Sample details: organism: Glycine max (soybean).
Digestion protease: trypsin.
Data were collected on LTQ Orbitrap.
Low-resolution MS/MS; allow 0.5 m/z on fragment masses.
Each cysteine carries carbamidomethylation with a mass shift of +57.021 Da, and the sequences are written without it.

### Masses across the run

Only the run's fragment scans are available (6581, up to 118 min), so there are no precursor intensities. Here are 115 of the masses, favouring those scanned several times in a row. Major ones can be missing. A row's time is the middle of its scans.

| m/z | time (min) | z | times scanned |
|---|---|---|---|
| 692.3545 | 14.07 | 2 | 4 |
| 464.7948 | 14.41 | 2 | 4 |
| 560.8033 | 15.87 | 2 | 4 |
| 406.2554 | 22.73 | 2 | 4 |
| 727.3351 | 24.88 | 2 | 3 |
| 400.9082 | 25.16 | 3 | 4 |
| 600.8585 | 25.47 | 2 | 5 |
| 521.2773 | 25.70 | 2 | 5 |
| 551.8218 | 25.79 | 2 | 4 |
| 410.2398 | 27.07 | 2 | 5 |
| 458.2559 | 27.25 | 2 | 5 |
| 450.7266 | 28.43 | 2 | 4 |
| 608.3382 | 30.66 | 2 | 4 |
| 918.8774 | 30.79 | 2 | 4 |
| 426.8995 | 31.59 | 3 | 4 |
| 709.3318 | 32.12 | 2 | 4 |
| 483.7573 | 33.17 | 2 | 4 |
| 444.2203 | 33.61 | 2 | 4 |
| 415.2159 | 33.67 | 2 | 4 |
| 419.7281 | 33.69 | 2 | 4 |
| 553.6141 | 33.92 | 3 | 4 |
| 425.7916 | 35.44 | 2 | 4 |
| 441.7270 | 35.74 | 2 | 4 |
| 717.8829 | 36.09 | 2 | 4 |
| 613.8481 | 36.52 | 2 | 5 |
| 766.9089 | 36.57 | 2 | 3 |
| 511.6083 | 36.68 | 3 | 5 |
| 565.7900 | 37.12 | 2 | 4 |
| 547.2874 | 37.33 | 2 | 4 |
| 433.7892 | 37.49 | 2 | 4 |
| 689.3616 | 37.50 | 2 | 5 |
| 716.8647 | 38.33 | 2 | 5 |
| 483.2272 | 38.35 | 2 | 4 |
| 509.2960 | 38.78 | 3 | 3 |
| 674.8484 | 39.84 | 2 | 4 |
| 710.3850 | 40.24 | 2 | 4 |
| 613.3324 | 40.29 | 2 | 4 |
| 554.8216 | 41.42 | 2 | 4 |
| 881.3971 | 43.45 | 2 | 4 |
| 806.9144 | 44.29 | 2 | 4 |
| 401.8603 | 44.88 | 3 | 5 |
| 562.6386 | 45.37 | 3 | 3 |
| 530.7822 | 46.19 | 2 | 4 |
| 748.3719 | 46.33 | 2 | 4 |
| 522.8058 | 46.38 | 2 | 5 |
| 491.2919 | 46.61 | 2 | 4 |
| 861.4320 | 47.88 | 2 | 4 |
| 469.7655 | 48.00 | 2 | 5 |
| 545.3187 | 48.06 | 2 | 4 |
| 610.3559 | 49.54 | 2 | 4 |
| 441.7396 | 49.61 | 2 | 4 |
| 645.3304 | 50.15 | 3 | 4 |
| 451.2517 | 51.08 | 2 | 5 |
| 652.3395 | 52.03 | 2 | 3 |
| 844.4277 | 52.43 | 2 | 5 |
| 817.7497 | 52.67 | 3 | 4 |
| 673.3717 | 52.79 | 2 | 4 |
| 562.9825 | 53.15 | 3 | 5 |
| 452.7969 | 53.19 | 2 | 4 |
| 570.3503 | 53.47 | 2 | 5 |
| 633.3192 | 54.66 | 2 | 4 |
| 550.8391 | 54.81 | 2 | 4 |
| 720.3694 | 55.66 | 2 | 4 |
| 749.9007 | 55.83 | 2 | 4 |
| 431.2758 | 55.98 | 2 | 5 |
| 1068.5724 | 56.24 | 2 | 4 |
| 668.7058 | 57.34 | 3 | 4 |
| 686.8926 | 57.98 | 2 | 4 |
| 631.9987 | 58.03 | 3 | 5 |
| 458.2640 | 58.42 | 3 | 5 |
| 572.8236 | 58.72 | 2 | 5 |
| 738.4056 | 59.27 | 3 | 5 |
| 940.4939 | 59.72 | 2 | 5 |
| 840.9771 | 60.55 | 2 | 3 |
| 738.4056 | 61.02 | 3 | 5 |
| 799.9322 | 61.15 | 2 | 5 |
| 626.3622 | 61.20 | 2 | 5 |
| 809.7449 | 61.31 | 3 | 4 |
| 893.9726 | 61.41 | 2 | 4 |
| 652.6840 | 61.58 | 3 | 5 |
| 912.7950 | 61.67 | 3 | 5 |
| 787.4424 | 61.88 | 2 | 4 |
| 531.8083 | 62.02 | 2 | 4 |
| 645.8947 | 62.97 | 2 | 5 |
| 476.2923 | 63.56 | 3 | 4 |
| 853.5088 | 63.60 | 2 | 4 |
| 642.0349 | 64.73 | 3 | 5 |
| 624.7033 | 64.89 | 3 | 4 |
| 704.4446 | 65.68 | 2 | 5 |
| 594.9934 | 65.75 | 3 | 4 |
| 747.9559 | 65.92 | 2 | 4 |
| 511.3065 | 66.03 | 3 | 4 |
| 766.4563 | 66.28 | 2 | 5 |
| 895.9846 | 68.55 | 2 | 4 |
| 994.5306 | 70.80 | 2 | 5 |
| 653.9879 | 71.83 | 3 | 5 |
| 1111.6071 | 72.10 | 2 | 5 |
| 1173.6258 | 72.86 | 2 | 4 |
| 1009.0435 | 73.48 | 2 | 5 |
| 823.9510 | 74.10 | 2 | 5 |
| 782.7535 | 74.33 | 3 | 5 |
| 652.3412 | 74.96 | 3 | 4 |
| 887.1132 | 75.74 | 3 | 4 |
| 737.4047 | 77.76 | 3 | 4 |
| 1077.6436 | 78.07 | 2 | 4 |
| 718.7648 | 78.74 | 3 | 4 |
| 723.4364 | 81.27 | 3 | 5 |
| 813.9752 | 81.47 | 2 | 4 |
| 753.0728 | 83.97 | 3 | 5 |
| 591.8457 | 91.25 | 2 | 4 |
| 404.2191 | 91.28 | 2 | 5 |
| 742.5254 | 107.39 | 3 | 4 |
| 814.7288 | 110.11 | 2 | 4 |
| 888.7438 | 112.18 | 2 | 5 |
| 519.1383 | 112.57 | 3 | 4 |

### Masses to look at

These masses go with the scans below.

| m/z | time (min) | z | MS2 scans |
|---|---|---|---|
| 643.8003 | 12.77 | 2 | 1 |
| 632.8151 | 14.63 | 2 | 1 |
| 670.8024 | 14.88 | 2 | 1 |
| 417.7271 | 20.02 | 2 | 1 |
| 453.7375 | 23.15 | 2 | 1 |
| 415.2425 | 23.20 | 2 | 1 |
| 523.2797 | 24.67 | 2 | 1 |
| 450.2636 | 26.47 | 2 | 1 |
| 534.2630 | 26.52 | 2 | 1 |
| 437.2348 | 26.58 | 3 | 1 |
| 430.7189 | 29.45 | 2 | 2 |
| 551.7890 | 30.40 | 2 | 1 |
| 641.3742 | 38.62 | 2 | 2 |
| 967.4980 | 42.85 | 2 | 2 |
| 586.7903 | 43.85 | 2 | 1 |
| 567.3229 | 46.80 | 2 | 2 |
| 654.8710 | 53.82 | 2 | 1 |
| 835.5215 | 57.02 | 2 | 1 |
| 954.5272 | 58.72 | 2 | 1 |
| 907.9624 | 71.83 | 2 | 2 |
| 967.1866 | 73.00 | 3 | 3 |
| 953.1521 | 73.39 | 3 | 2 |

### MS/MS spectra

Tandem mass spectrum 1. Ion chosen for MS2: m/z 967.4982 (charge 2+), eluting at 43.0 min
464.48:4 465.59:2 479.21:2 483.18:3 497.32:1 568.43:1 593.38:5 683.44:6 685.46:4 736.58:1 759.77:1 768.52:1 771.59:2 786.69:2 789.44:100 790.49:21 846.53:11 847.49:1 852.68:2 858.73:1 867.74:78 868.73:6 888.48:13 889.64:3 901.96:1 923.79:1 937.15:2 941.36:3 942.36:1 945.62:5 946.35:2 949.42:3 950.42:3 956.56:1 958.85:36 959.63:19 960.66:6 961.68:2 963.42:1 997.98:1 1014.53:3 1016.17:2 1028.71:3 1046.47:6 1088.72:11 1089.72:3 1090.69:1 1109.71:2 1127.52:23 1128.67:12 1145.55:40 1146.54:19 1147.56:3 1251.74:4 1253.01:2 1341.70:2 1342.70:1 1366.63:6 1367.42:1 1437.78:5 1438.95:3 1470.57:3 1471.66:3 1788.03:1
What it could be:
1. LSPAQADYISVPVEGPYK: 99%
Peak labels:
464.48  y4
593.38  y5
789.44  y7
888.48  y8
1088.72  y10
1251.74  y11
1366.63  y12
1437.78  y13
867.74  y16++
683.44  b7
846.53  b8
1046.47  b10
1145.55  b11
1341.70  b13
941.36  b9-H2O
1028.71  b10-H2O
1127.52  b11-H2O
958.85  prec-H2O++
790.49  y7 M+1
847.49  b8 M+1
889.64  y8 M+1
942.36  b9-H2O M+1
1089.72  y10 M+1
1146.54  b11 M+1
1342.70  b13 M+1
1438.95  y13 M+1

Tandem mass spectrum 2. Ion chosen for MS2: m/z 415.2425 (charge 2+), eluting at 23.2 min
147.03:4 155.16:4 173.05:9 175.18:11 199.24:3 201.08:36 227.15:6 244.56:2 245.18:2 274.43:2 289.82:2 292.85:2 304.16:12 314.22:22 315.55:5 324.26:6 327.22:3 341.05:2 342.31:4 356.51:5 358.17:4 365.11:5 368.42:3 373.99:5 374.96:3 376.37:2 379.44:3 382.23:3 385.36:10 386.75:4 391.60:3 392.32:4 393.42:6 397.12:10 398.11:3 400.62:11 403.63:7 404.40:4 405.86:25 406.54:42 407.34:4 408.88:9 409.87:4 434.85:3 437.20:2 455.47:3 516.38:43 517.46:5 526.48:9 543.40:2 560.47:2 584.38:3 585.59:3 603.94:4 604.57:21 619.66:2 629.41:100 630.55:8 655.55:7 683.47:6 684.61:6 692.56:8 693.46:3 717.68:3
What it could be:
1. AELVLER: 60%
2. other: 40%
Peak labels:
175.18  y1
304.16  y2
516.38  y4
629.41  y5
201.08  b2
314.22  b3
526.48  b5
173.05  a2
406.54  prec-H2O++
517.46  y4 M+1
630.55  y5 M+1

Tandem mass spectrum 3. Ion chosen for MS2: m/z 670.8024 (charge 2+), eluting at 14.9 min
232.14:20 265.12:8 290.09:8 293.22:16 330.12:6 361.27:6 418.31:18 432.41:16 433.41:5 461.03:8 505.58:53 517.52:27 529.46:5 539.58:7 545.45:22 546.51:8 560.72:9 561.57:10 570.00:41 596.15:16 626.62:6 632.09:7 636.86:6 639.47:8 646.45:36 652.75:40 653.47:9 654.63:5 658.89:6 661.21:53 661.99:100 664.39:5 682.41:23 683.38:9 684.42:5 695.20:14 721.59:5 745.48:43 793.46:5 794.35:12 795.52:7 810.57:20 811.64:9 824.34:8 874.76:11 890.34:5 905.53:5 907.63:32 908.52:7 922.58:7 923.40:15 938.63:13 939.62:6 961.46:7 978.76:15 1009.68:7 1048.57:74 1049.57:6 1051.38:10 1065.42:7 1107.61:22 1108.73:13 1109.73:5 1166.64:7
What it could be:
1. YESSEVEVQDR: 99%
Peak labels:
290.09  y2
418.31  y3
517.52  y4
646.45  y5
745.48  y6
961.46  y8
1048.57  y9
293.22  b2
824.34  b7
923.40  b8
1166.64  b10
905.53  b8-H2O
265.12  a2
661.99  prec-H2O++
1049.57  y9 M+1

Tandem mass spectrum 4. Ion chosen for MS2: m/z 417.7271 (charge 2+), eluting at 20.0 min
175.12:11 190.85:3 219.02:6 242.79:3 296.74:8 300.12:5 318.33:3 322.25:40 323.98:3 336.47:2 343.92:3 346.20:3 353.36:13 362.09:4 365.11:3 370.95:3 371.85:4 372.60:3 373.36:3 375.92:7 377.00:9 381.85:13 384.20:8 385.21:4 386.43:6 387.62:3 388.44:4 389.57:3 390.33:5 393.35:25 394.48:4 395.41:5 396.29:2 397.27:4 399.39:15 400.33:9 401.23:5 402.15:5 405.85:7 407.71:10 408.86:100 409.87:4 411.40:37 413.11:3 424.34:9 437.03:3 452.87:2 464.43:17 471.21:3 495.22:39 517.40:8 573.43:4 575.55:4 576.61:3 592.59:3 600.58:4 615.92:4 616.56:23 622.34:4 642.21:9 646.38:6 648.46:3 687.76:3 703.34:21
What it could be:
1. EIQAAFR: 75%
2. other: 25%
Peak labels:
175.12  y1
322.25  y2
393.35  y3
464.43  y4
424.34  b4-H2O
495.22  b5-H2O
353.36  b3-H2O or y6++
408.86  prec-H2O++
394.48  y3 M+1

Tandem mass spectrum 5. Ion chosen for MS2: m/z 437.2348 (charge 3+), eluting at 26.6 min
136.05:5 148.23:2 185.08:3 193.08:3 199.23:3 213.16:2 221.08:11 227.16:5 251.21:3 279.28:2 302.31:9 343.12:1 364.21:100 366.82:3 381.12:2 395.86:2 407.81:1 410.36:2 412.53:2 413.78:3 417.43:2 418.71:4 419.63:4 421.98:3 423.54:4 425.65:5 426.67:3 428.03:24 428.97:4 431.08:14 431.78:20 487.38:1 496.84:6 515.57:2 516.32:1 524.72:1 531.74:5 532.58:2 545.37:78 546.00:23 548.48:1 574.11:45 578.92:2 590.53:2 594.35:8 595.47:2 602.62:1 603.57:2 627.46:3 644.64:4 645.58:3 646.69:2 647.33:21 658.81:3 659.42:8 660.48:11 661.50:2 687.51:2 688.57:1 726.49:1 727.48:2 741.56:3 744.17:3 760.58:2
What it could be:
1. YGPFIESVNKR: 99%
Peak labels:
302.31  y5++
366.82  y6++
496.84  y8++
545.37  y9++
364.21  y9+++
574.11  y10++
221.08  b2
193.08  a2

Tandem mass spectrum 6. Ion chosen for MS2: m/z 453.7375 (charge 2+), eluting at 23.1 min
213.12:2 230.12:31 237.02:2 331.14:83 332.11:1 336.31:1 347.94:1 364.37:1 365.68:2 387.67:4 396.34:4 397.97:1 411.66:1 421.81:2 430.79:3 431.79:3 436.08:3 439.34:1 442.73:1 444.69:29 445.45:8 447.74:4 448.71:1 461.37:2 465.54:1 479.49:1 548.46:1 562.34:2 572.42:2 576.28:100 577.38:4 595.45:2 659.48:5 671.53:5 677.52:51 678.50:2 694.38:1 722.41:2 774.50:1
What it could be:
1. DPHLITPN: 99%
Peak labels:
230.12  y2
331.14  y3
396.34  y7++
576.28  b5
677.52  b6
659.48  b6-H2O
444.69  prec-H2O++
577.38  b5 M+1
678.50  b6 M+1

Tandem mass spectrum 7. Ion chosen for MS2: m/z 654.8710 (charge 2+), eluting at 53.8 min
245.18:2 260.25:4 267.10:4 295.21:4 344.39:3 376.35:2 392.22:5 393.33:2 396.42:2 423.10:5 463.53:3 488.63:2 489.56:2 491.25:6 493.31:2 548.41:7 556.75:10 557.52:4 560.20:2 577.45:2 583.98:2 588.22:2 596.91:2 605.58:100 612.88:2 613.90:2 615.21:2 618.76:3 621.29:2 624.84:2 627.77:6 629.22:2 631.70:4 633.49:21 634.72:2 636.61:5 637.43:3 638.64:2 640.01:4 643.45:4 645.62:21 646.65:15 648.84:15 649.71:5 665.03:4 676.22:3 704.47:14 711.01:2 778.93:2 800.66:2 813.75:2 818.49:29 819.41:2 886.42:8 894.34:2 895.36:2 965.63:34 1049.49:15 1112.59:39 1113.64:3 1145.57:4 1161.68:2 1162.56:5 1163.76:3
What it could be:
1. VPFFNAPIYLK: 99%
Peak labels:
260.25  y2
423.10  y3
633.49  y5
704.47  y6
818.49  y7
965.63  y8
1112.59  y9
556.75  y9++
605.58  y10++
491.25  b4
676.22  b6
886.42  b8
1049.49  b9
1162.56  b10
588.22  b5-NH3
1145.57  b10-NH3
645.62  prec-H2O++
819.41  y7 M+1
1113.64  y9 M+1
1163.76  b10 M+1

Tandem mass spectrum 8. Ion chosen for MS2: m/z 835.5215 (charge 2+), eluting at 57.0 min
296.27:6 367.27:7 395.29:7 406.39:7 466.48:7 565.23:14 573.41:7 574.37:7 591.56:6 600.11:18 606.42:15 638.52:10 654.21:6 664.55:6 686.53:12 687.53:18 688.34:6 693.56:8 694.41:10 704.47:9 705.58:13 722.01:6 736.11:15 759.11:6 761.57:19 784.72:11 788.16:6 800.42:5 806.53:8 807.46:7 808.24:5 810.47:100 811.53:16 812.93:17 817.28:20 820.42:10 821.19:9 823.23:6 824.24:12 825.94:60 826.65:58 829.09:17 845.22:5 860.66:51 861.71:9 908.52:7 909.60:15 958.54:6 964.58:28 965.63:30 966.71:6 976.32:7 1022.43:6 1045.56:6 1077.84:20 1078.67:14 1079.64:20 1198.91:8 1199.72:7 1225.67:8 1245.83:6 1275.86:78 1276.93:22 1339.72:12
What it could be:
1. VPVVPVGLVPPSIQIR: 90%
Peak labels:
810.47  y7
909.60  y8
1079.64  y10
1275.86  y12
638.52  y12++
296.27  b3
395.29  b4
591.56  b6
761.57  b8
860.66  b9
573.41  b6-H2O
367.27  a4
826.65  prec-H2O++
811.53  y7 M+1
861.71  b9 M+1
1276.93  y12 M+1

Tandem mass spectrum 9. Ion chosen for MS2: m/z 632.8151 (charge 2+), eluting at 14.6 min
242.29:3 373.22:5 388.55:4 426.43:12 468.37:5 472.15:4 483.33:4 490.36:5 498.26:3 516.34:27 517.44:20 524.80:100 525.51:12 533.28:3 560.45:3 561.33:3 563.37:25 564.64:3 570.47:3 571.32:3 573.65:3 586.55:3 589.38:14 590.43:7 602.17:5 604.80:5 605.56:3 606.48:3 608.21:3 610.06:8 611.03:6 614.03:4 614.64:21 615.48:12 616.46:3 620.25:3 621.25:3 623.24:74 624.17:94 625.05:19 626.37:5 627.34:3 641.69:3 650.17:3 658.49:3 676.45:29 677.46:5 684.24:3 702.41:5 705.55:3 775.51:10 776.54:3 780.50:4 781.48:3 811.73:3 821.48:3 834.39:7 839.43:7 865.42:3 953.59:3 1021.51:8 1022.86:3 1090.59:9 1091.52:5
What it could be:
1. TDCLVLHNHR: 99%
Peak labels:
426.43  y3
563.37  y4
676.45  y5
775.51  y6
524.80  y8++
490.36  b4
589.38  b5
702.41  b6
839.43  b7
953.59  b8
1090.59  b9
571.32  b5-H2O
821.48  b7-H2O
561.33  a5
624.17  prec-H2O++
590.43  b5 M+1
677.46  y5 M+1
776.54  y6 M+1
1091.52  b9 M+1

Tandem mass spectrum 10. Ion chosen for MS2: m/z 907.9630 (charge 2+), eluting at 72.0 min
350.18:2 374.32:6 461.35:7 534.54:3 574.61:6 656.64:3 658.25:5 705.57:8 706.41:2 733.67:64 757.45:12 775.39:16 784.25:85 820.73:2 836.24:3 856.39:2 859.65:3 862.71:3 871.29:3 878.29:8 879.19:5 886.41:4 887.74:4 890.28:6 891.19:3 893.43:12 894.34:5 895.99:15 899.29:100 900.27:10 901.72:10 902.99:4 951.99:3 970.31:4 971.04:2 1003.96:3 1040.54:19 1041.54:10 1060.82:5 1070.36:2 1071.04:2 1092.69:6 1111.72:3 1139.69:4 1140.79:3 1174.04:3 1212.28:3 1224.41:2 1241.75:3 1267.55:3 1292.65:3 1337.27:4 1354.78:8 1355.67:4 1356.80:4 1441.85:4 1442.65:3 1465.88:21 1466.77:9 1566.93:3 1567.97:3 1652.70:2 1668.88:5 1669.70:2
What it could be:
1. TFTPTQVFGMMLSNLK: 99%
Peak labels:
374.32  y3
461.35  y4
574.61  y5
705.57  y6
893.43  y8
1040.54  y9
1139.69  y10
1465.88  y13
733.67  y13++
1566.93  y14
784.25  y14++
350.18  b3
775.39  b7
1241.75  b11
1354.78  b12
1441.85  b13
1668.88  b15
658.25  b6-H2O
757.45  b7-H2O
1092.69  b10-H2O
899.29  prec-H2O++
706.41  y6 M+1
894.34  y8 M+1
1041.54  y9 M+1
1140.79  y10 M+1
1355.67  b12 M+1
1442.65  b13 M+1
1466.77  y13 M+1
1567.97  y14 M+1
1669.70  b15 M+1

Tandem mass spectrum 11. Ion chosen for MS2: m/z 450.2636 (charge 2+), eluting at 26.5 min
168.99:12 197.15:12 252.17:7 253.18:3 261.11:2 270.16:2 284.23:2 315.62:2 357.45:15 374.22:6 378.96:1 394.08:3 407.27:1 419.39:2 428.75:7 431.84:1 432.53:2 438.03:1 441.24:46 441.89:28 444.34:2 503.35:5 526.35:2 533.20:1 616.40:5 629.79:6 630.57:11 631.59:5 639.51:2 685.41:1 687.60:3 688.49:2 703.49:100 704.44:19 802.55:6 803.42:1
What it could be:
1. PVSLELGGK: 90%
Peak labels:
374.22  y4
503.35  y5
252.17  y5++
616.40  y6
703.49  y7
802.55  y8
197.15  b2
284.23  b3
526.35  b5
441.24  prec-H2O++
704.44  y7 M+1
803.42  y8 M+1

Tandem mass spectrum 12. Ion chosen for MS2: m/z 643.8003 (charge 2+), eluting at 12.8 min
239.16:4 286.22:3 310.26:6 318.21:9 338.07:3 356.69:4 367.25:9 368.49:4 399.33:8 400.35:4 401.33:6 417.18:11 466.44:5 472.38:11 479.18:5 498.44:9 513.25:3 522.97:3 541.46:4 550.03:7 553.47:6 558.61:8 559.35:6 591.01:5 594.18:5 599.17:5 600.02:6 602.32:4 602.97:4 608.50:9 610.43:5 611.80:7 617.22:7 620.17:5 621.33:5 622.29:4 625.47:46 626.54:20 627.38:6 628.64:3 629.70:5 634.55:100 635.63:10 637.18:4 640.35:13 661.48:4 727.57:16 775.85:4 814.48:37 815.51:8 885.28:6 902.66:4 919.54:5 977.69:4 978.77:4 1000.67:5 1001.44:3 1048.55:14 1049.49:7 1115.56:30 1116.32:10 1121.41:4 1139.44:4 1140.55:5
What it could be: no peptide assigned

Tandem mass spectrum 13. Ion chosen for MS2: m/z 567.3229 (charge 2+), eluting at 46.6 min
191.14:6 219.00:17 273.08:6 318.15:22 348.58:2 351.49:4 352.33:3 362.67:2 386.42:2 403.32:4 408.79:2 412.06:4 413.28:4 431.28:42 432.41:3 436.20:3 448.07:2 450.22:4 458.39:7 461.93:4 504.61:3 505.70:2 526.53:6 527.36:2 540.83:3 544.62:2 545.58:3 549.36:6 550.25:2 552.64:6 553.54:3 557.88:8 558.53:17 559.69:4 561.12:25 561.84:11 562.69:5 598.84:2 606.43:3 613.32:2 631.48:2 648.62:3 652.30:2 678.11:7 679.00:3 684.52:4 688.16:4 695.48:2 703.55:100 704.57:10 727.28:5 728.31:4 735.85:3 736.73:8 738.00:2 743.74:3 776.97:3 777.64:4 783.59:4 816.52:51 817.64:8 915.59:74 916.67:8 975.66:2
What it could be:
1. SMVLPGVVGFK: 99%
Peak labels:
450.22  y4
549.36  y5
606.43  y6
703.55  y7
816.52  y8
915.59  y9
219.00  b2
318.15  b3
431.28  b4
684.52  b7
783.59  b8
413.28  b4-H2O
191.14  a2
403.32  a4
558.53  prec-H2O++
432.41  b4 M+1
550.25  y5 M+1
704.57  y7 M+1
817.64  y8 M+1
916.67  y9 M+1

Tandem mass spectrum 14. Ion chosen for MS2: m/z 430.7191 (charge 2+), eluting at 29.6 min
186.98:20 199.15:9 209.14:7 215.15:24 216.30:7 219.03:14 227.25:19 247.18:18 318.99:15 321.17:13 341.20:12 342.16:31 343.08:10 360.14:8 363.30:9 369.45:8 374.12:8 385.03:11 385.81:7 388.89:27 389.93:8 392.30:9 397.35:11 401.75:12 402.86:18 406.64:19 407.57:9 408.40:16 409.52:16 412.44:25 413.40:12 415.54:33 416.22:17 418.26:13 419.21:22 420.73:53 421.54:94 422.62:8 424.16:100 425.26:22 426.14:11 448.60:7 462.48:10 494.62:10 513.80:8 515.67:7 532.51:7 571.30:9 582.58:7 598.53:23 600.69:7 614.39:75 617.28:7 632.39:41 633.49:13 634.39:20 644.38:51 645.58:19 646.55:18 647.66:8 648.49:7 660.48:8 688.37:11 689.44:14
What it could be: not identified

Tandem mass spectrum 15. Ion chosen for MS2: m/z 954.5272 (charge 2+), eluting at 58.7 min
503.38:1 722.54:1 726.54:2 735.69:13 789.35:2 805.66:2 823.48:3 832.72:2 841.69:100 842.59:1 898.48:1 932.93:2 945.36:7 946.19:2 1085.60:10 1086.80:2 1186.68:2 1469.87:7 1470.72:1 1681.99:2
What it could be:
1. LLPDPWTPESGLVTAALK: 75%
2. LVPEPWTPESGLVTAALK: 15%
Another sequence also explains some of the peaks.
Peak labels (first sequence):
503.38  y5
1085.60  y11
1186.68  y12
1469.87  y14
735.69  y14++
841.69  y16++
722.54  b6
823.48  b7
726.54  y14-H2O++
832.72  y16-H2O++
1086.80  y11 M+1
1470.72  y14 M+1

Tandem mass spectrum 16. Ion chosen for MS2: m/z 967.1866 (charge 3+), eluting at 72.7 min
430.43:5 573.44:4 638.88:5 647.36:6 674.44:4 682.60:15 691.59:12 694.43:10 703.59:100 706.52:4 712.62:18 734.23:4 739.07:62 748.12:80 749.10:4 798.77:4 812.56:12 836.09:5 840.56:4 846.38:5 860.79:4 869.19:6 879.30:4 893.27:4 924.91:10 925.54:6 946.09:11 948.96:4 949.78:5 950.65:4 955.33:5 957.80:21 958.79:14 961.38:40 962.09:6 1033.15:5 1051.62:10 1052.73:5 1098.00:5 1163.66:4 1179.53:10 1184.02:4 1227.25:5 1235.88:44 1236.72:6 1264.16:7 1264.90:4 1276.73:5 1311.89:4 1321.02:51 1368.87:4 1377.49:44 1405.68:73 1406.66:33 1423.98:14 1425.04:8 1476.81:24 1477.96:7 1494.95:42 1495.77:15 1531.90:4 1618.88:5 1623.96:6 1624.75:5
What it could be:
1. LTALHGSIEQLLFAPEQTDEYIGLLK: 99%
Peak labels:
430.43  y4
706.52  y6
1051.62  y9
1405.68  y12
1476.81  y13
739.07  y13++
1623.96  y14
812.56  y14++
869.19  y15++
1163.66  b11
1276.73  b12
638.88  b12++
1423.98  b13
712.62  b13++
1494.95  b14
748.12  b14++
924.91  b17++
1033.15  b19++
1235.88  b22++
1264.16  b23++
1321.02  b24++
1377.49  b25++
703.59  y12++ or b13-H2O++
1179.53  y10 or b21++
961.38  prec-H2O+++
1052.73  y9 M+1
1406.66  y12 M+1
1425.04  b13 M+1
1477.96  y13 M+1
1495.77  b14 M+1

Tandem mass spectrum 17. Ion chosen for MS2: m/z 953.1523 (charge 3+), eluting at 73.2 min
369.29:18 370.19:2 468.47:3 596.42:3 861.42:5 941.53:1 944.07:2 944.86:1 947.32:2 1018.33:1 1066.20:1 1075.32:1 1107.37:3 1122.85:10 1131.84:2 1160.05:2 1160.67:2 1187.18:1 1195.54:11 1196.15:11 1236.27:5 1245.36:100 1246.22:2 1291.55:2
What it could be:
1. YIPSNTFSFYDQLLDATATLGAVPPR: 60%
2. other: 40%
Peak labels:
369.29  y3
468.47  y4
596.42  y6
1291.55  y24++
1131.84  b20++
1160.05  b21++
1195.54  b22++
1245.36  b23++
1122.85  b20-H2O++
1236.27  b23-H2O++
370.19  y3 M+1

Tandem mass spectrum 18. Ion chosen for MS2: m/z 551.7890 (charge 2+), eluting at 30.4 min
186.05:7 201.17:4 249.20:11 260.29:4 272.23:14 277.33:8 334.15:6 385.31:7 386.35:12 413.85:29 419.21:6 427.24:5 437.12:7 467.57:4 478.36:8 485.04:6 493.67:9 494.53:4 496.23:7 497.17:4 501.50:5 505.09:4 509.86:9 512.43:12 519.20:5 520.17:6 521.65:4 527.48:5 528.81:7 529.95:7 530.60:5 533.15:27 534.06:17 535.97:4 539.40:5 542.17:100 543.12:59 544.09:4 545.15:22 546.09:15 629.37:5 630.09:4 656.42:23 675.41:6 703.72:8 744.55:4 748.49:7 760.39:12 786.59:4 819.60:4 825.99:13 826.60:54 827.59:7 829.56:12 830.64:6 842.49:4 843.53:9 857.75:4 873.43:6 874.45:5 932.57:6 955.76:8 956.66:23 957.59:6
What it could be:
1. FEGLCHVIK: 99%
Peak labels:
260.29  y2
656.42  y5
826.60  y7
413.85  y7++
955.76  y8
277.33  b2
334.15  b3
744.55  b6
843.53  b7
956.66  b8
249.20  a2
827.59  y7 M+1
957.59  b8 M+1

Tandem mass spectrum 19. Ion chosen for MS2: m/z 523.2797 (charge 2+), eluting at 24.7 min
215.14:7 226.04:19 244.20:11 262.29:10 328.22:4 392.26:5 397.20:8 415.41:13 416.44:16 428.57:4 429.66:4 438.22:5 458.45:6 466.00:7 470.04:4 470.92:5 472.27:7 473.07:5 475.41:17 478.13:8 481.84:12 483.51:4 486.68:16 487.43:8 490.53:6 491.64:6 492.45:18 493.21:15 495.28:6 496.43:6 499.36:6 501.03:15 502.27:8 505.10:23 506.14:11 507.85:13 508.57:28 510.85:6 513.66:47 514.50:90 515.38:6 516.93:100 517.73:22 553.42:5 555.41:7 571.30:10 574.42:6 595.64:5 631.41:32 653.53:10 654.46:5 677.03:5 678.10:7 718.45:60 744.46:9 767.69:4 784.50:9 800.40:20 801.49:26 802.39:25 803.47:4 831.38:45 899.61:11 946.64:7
What it could be:
1. VDISGVNVDK: 99%
Peak labels:
262.29  y2
475.41  y4
574.42  y5
631.41  y6
718.45  y7
831.38  y8
416.44  y8++
946.64  y9
215.14  b2
328.22  b3
415.41  b4
472.27  b5
571.30  b6
784.50  b8
899.61  b9
244.20  y2-H2O
397.20  b4-H2O
553.42  b6-H2O
514.50  prec-H2O++

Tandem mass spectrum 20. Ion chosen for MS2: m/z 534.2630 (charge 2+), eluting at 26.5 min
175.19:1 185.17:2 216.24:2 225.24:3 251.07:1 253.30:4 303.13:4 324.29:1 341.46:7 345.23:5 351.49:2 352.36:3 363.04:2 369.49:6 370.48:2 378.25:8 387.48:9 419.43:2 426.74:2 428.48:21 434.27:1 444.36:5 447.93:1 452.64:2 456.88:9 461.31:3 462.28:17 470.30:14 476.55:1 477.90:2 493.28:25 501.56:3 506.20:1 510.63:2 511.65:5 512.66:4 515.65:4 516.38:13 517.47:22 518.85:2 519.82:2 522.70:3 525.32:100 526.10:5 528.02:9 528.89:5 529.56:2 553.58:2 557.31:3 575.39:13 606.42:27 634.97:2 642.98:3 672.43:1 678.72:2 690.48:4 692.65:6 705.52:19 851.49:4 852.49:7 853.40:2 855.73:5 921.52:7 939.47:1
What it could be:
1. GASFVIDCAK: 99%
Peak labels:
378.25  y3
493.28  y4
606.42  y5
705.52  y6
852.49  y7
470.30  y8++
462.28  b5
575.39  b6
690.48  b7
345.23  b4-H2O
444.36  b5-H2O
557.31  b6-H2O
672.43  b7-H2O
525.32  prec-H2O++
853.40  y7 M+1

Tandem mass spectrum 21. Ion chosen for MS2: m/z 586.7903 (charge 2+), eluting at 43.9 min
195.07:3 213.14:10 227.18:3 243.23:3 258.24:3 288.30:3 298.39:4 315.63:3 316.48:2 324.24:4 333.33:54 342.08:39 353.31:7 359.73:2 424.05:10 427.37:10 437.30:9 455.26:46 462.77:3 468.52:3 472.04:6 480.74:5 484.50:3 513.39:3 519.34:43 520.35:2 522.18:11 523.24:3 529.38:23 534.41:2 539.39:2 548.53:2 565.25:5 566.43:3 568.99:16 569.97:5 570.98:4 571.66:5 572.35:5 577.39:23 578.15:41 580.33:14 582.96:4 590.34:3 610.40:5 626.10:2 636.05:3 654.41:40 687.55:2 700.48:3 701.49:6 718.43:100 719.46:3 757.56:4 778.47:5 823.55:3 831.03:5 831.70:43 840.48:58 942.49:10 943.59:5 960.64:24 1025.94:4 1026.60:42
What it could be:
1. DPELQAWWK: 85%
2. DPEIQAWWK: 15%
The I/L forms fit the peaks equally well.
Peak labels (first sequence):
333.33  y2
519.34  y3
590.34  y4
718.43  y5
359.73  y5++
831.70  y6
960.64  y7
529.38  y8++
213.14  b2
342.08  b3
455.26  b4
654.41  b6
840.48  b7
1026.60  b8
572.35  y4-H2O
700.48  y5-H2O
701.49  y5-NH3
942.49  y7-H2O
195.07  b2-H2O
324.24  b3-H2O
437.30  b4-H2O
565.25  b5-H2O
427.37  a4
578.15  prec-H2O++
520.35  y3 M+1
719.46  y5 M+1

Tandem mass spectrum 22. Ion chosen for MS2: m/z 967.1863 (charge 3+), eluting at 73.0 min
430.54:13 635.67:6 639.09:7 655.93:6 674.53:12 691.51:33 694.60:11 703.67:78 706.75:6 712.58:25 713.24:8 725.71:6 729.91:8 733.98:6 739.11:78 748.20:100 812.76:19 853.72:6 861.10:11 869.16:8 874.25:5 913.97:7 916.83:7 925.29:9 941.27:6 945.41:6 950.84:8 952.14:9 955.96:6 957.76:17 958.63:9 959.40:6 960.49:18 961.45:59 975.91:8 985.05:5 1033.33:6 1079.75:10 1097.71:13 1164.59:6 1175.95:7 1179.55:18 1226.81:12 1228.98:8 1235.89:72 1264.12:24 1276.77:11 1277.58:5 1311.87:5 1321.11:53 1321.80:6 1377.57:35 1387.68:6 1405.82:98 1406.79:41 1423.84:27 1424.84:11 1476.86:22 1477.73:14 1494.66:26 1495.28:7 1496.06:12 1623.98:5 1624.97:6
The same precursor as scan 16 and at about the same time. Recurring here: scan 16's y4, y6, y12, y13, y13++, y14, y14++ and y15++.
What it could be:
1. LTALHGSIEQLLFAPEQTDEYIGLLK: 99%
Peak labels:
430.54  y4
706.75  y6
1405.82  y12
1476.86  y13
739.11  y13++
1623.98  y14
812.76  y14++
869.16  y15++
1276.77  b12
639.09  b12++
1423.84  b13
712.58  b13++
1494.66  b14
748.20  b14++
861.10  b16++
925.29  b17++
975.91  b18++
1033.33  b19++
1097.71  b20++
1235.89  b22++
1264.12  b23++
1321.11  b24++
1377.57  b25++
1387.68  y12-H2O
729.91  y13-H2O++
1226.81  b22-H2O++
1311.87  b24-H2O++
703.67  y12++ or b13-H2O++
1179.55  y10 or b21++
961.45  prec-H2O+++
1277.58  b12 M+1
1406.79  y12 M+1
1424.84  b13 M+1
1477.73  y13 M+1
1624.97  y14 M+1

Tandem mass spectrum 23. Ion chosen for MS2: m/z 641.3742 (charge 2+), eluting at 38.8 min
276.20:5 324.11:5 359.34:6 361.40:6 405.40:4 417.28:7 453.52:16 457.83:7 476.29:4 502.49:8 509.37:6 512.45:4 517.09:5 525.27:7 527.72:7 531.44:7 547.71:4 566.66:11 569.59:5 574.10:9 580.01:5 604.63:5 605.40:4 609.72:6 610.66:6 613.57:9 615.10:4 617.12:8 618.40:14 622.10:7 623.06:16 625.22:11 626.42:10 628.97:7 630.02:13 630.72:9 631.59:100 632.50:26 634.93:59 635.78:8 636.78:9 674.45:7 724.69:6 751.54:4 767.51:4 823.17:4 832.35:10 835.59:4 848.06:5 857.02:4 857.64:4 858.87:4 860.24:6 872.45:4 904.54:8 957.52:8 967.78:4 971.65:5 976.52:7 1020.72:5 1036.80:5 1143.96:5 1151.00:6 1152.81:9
What it could be: unassigned

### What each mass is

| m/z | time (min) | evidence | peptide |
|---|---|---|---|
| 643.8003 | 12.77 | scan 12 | not assigned |
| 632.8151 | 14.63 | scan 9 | TDCLVLHNHR |
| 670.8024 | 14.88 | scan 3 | YESSEVEVQDR |
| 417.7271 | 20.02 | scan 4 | EIQAAFR (uncertain) |
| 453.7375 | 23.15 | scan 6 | DPHLITPN |
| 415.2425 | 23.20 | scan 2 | AELVLER (uncertain) |
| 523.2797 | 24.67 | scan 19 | VDISGVNVDK |
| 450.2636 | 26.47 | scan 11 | PVSLELGGK |
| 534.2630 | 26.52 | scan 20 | GASFVIDCAK |
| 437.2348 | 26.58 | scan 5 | YGPFIESVNKR |
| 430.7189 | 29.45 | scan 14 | not assigned |
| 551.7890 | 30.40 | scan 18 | FEGLCHVIK |
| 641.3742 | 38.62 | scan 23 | not assigned |
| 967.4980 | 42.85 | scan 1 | LSPAQADYISVPVEGPYK |
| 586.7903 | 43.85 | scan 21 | DPELQAWWK |
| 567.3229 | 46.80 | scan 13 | SMVLPGVVGFK |
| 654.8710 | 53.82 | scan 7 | VPFFNAPIYLK |
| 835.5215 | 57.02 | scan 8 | VPVVPVGLVPPSIQIR |
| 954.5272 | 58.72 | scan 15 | LLPDPWTPESGLVTAALK (uncertain) |
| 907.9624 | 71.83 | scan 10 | TFTPTQVFGMMLSNLK |
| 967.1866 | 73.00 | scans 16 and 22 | LTALHGSIEQLLFAPEQTDEYIGLLK |
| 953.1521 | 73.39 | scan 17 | YIPSNTFSFYDQLLDATATLGAVPPR (uncertain) |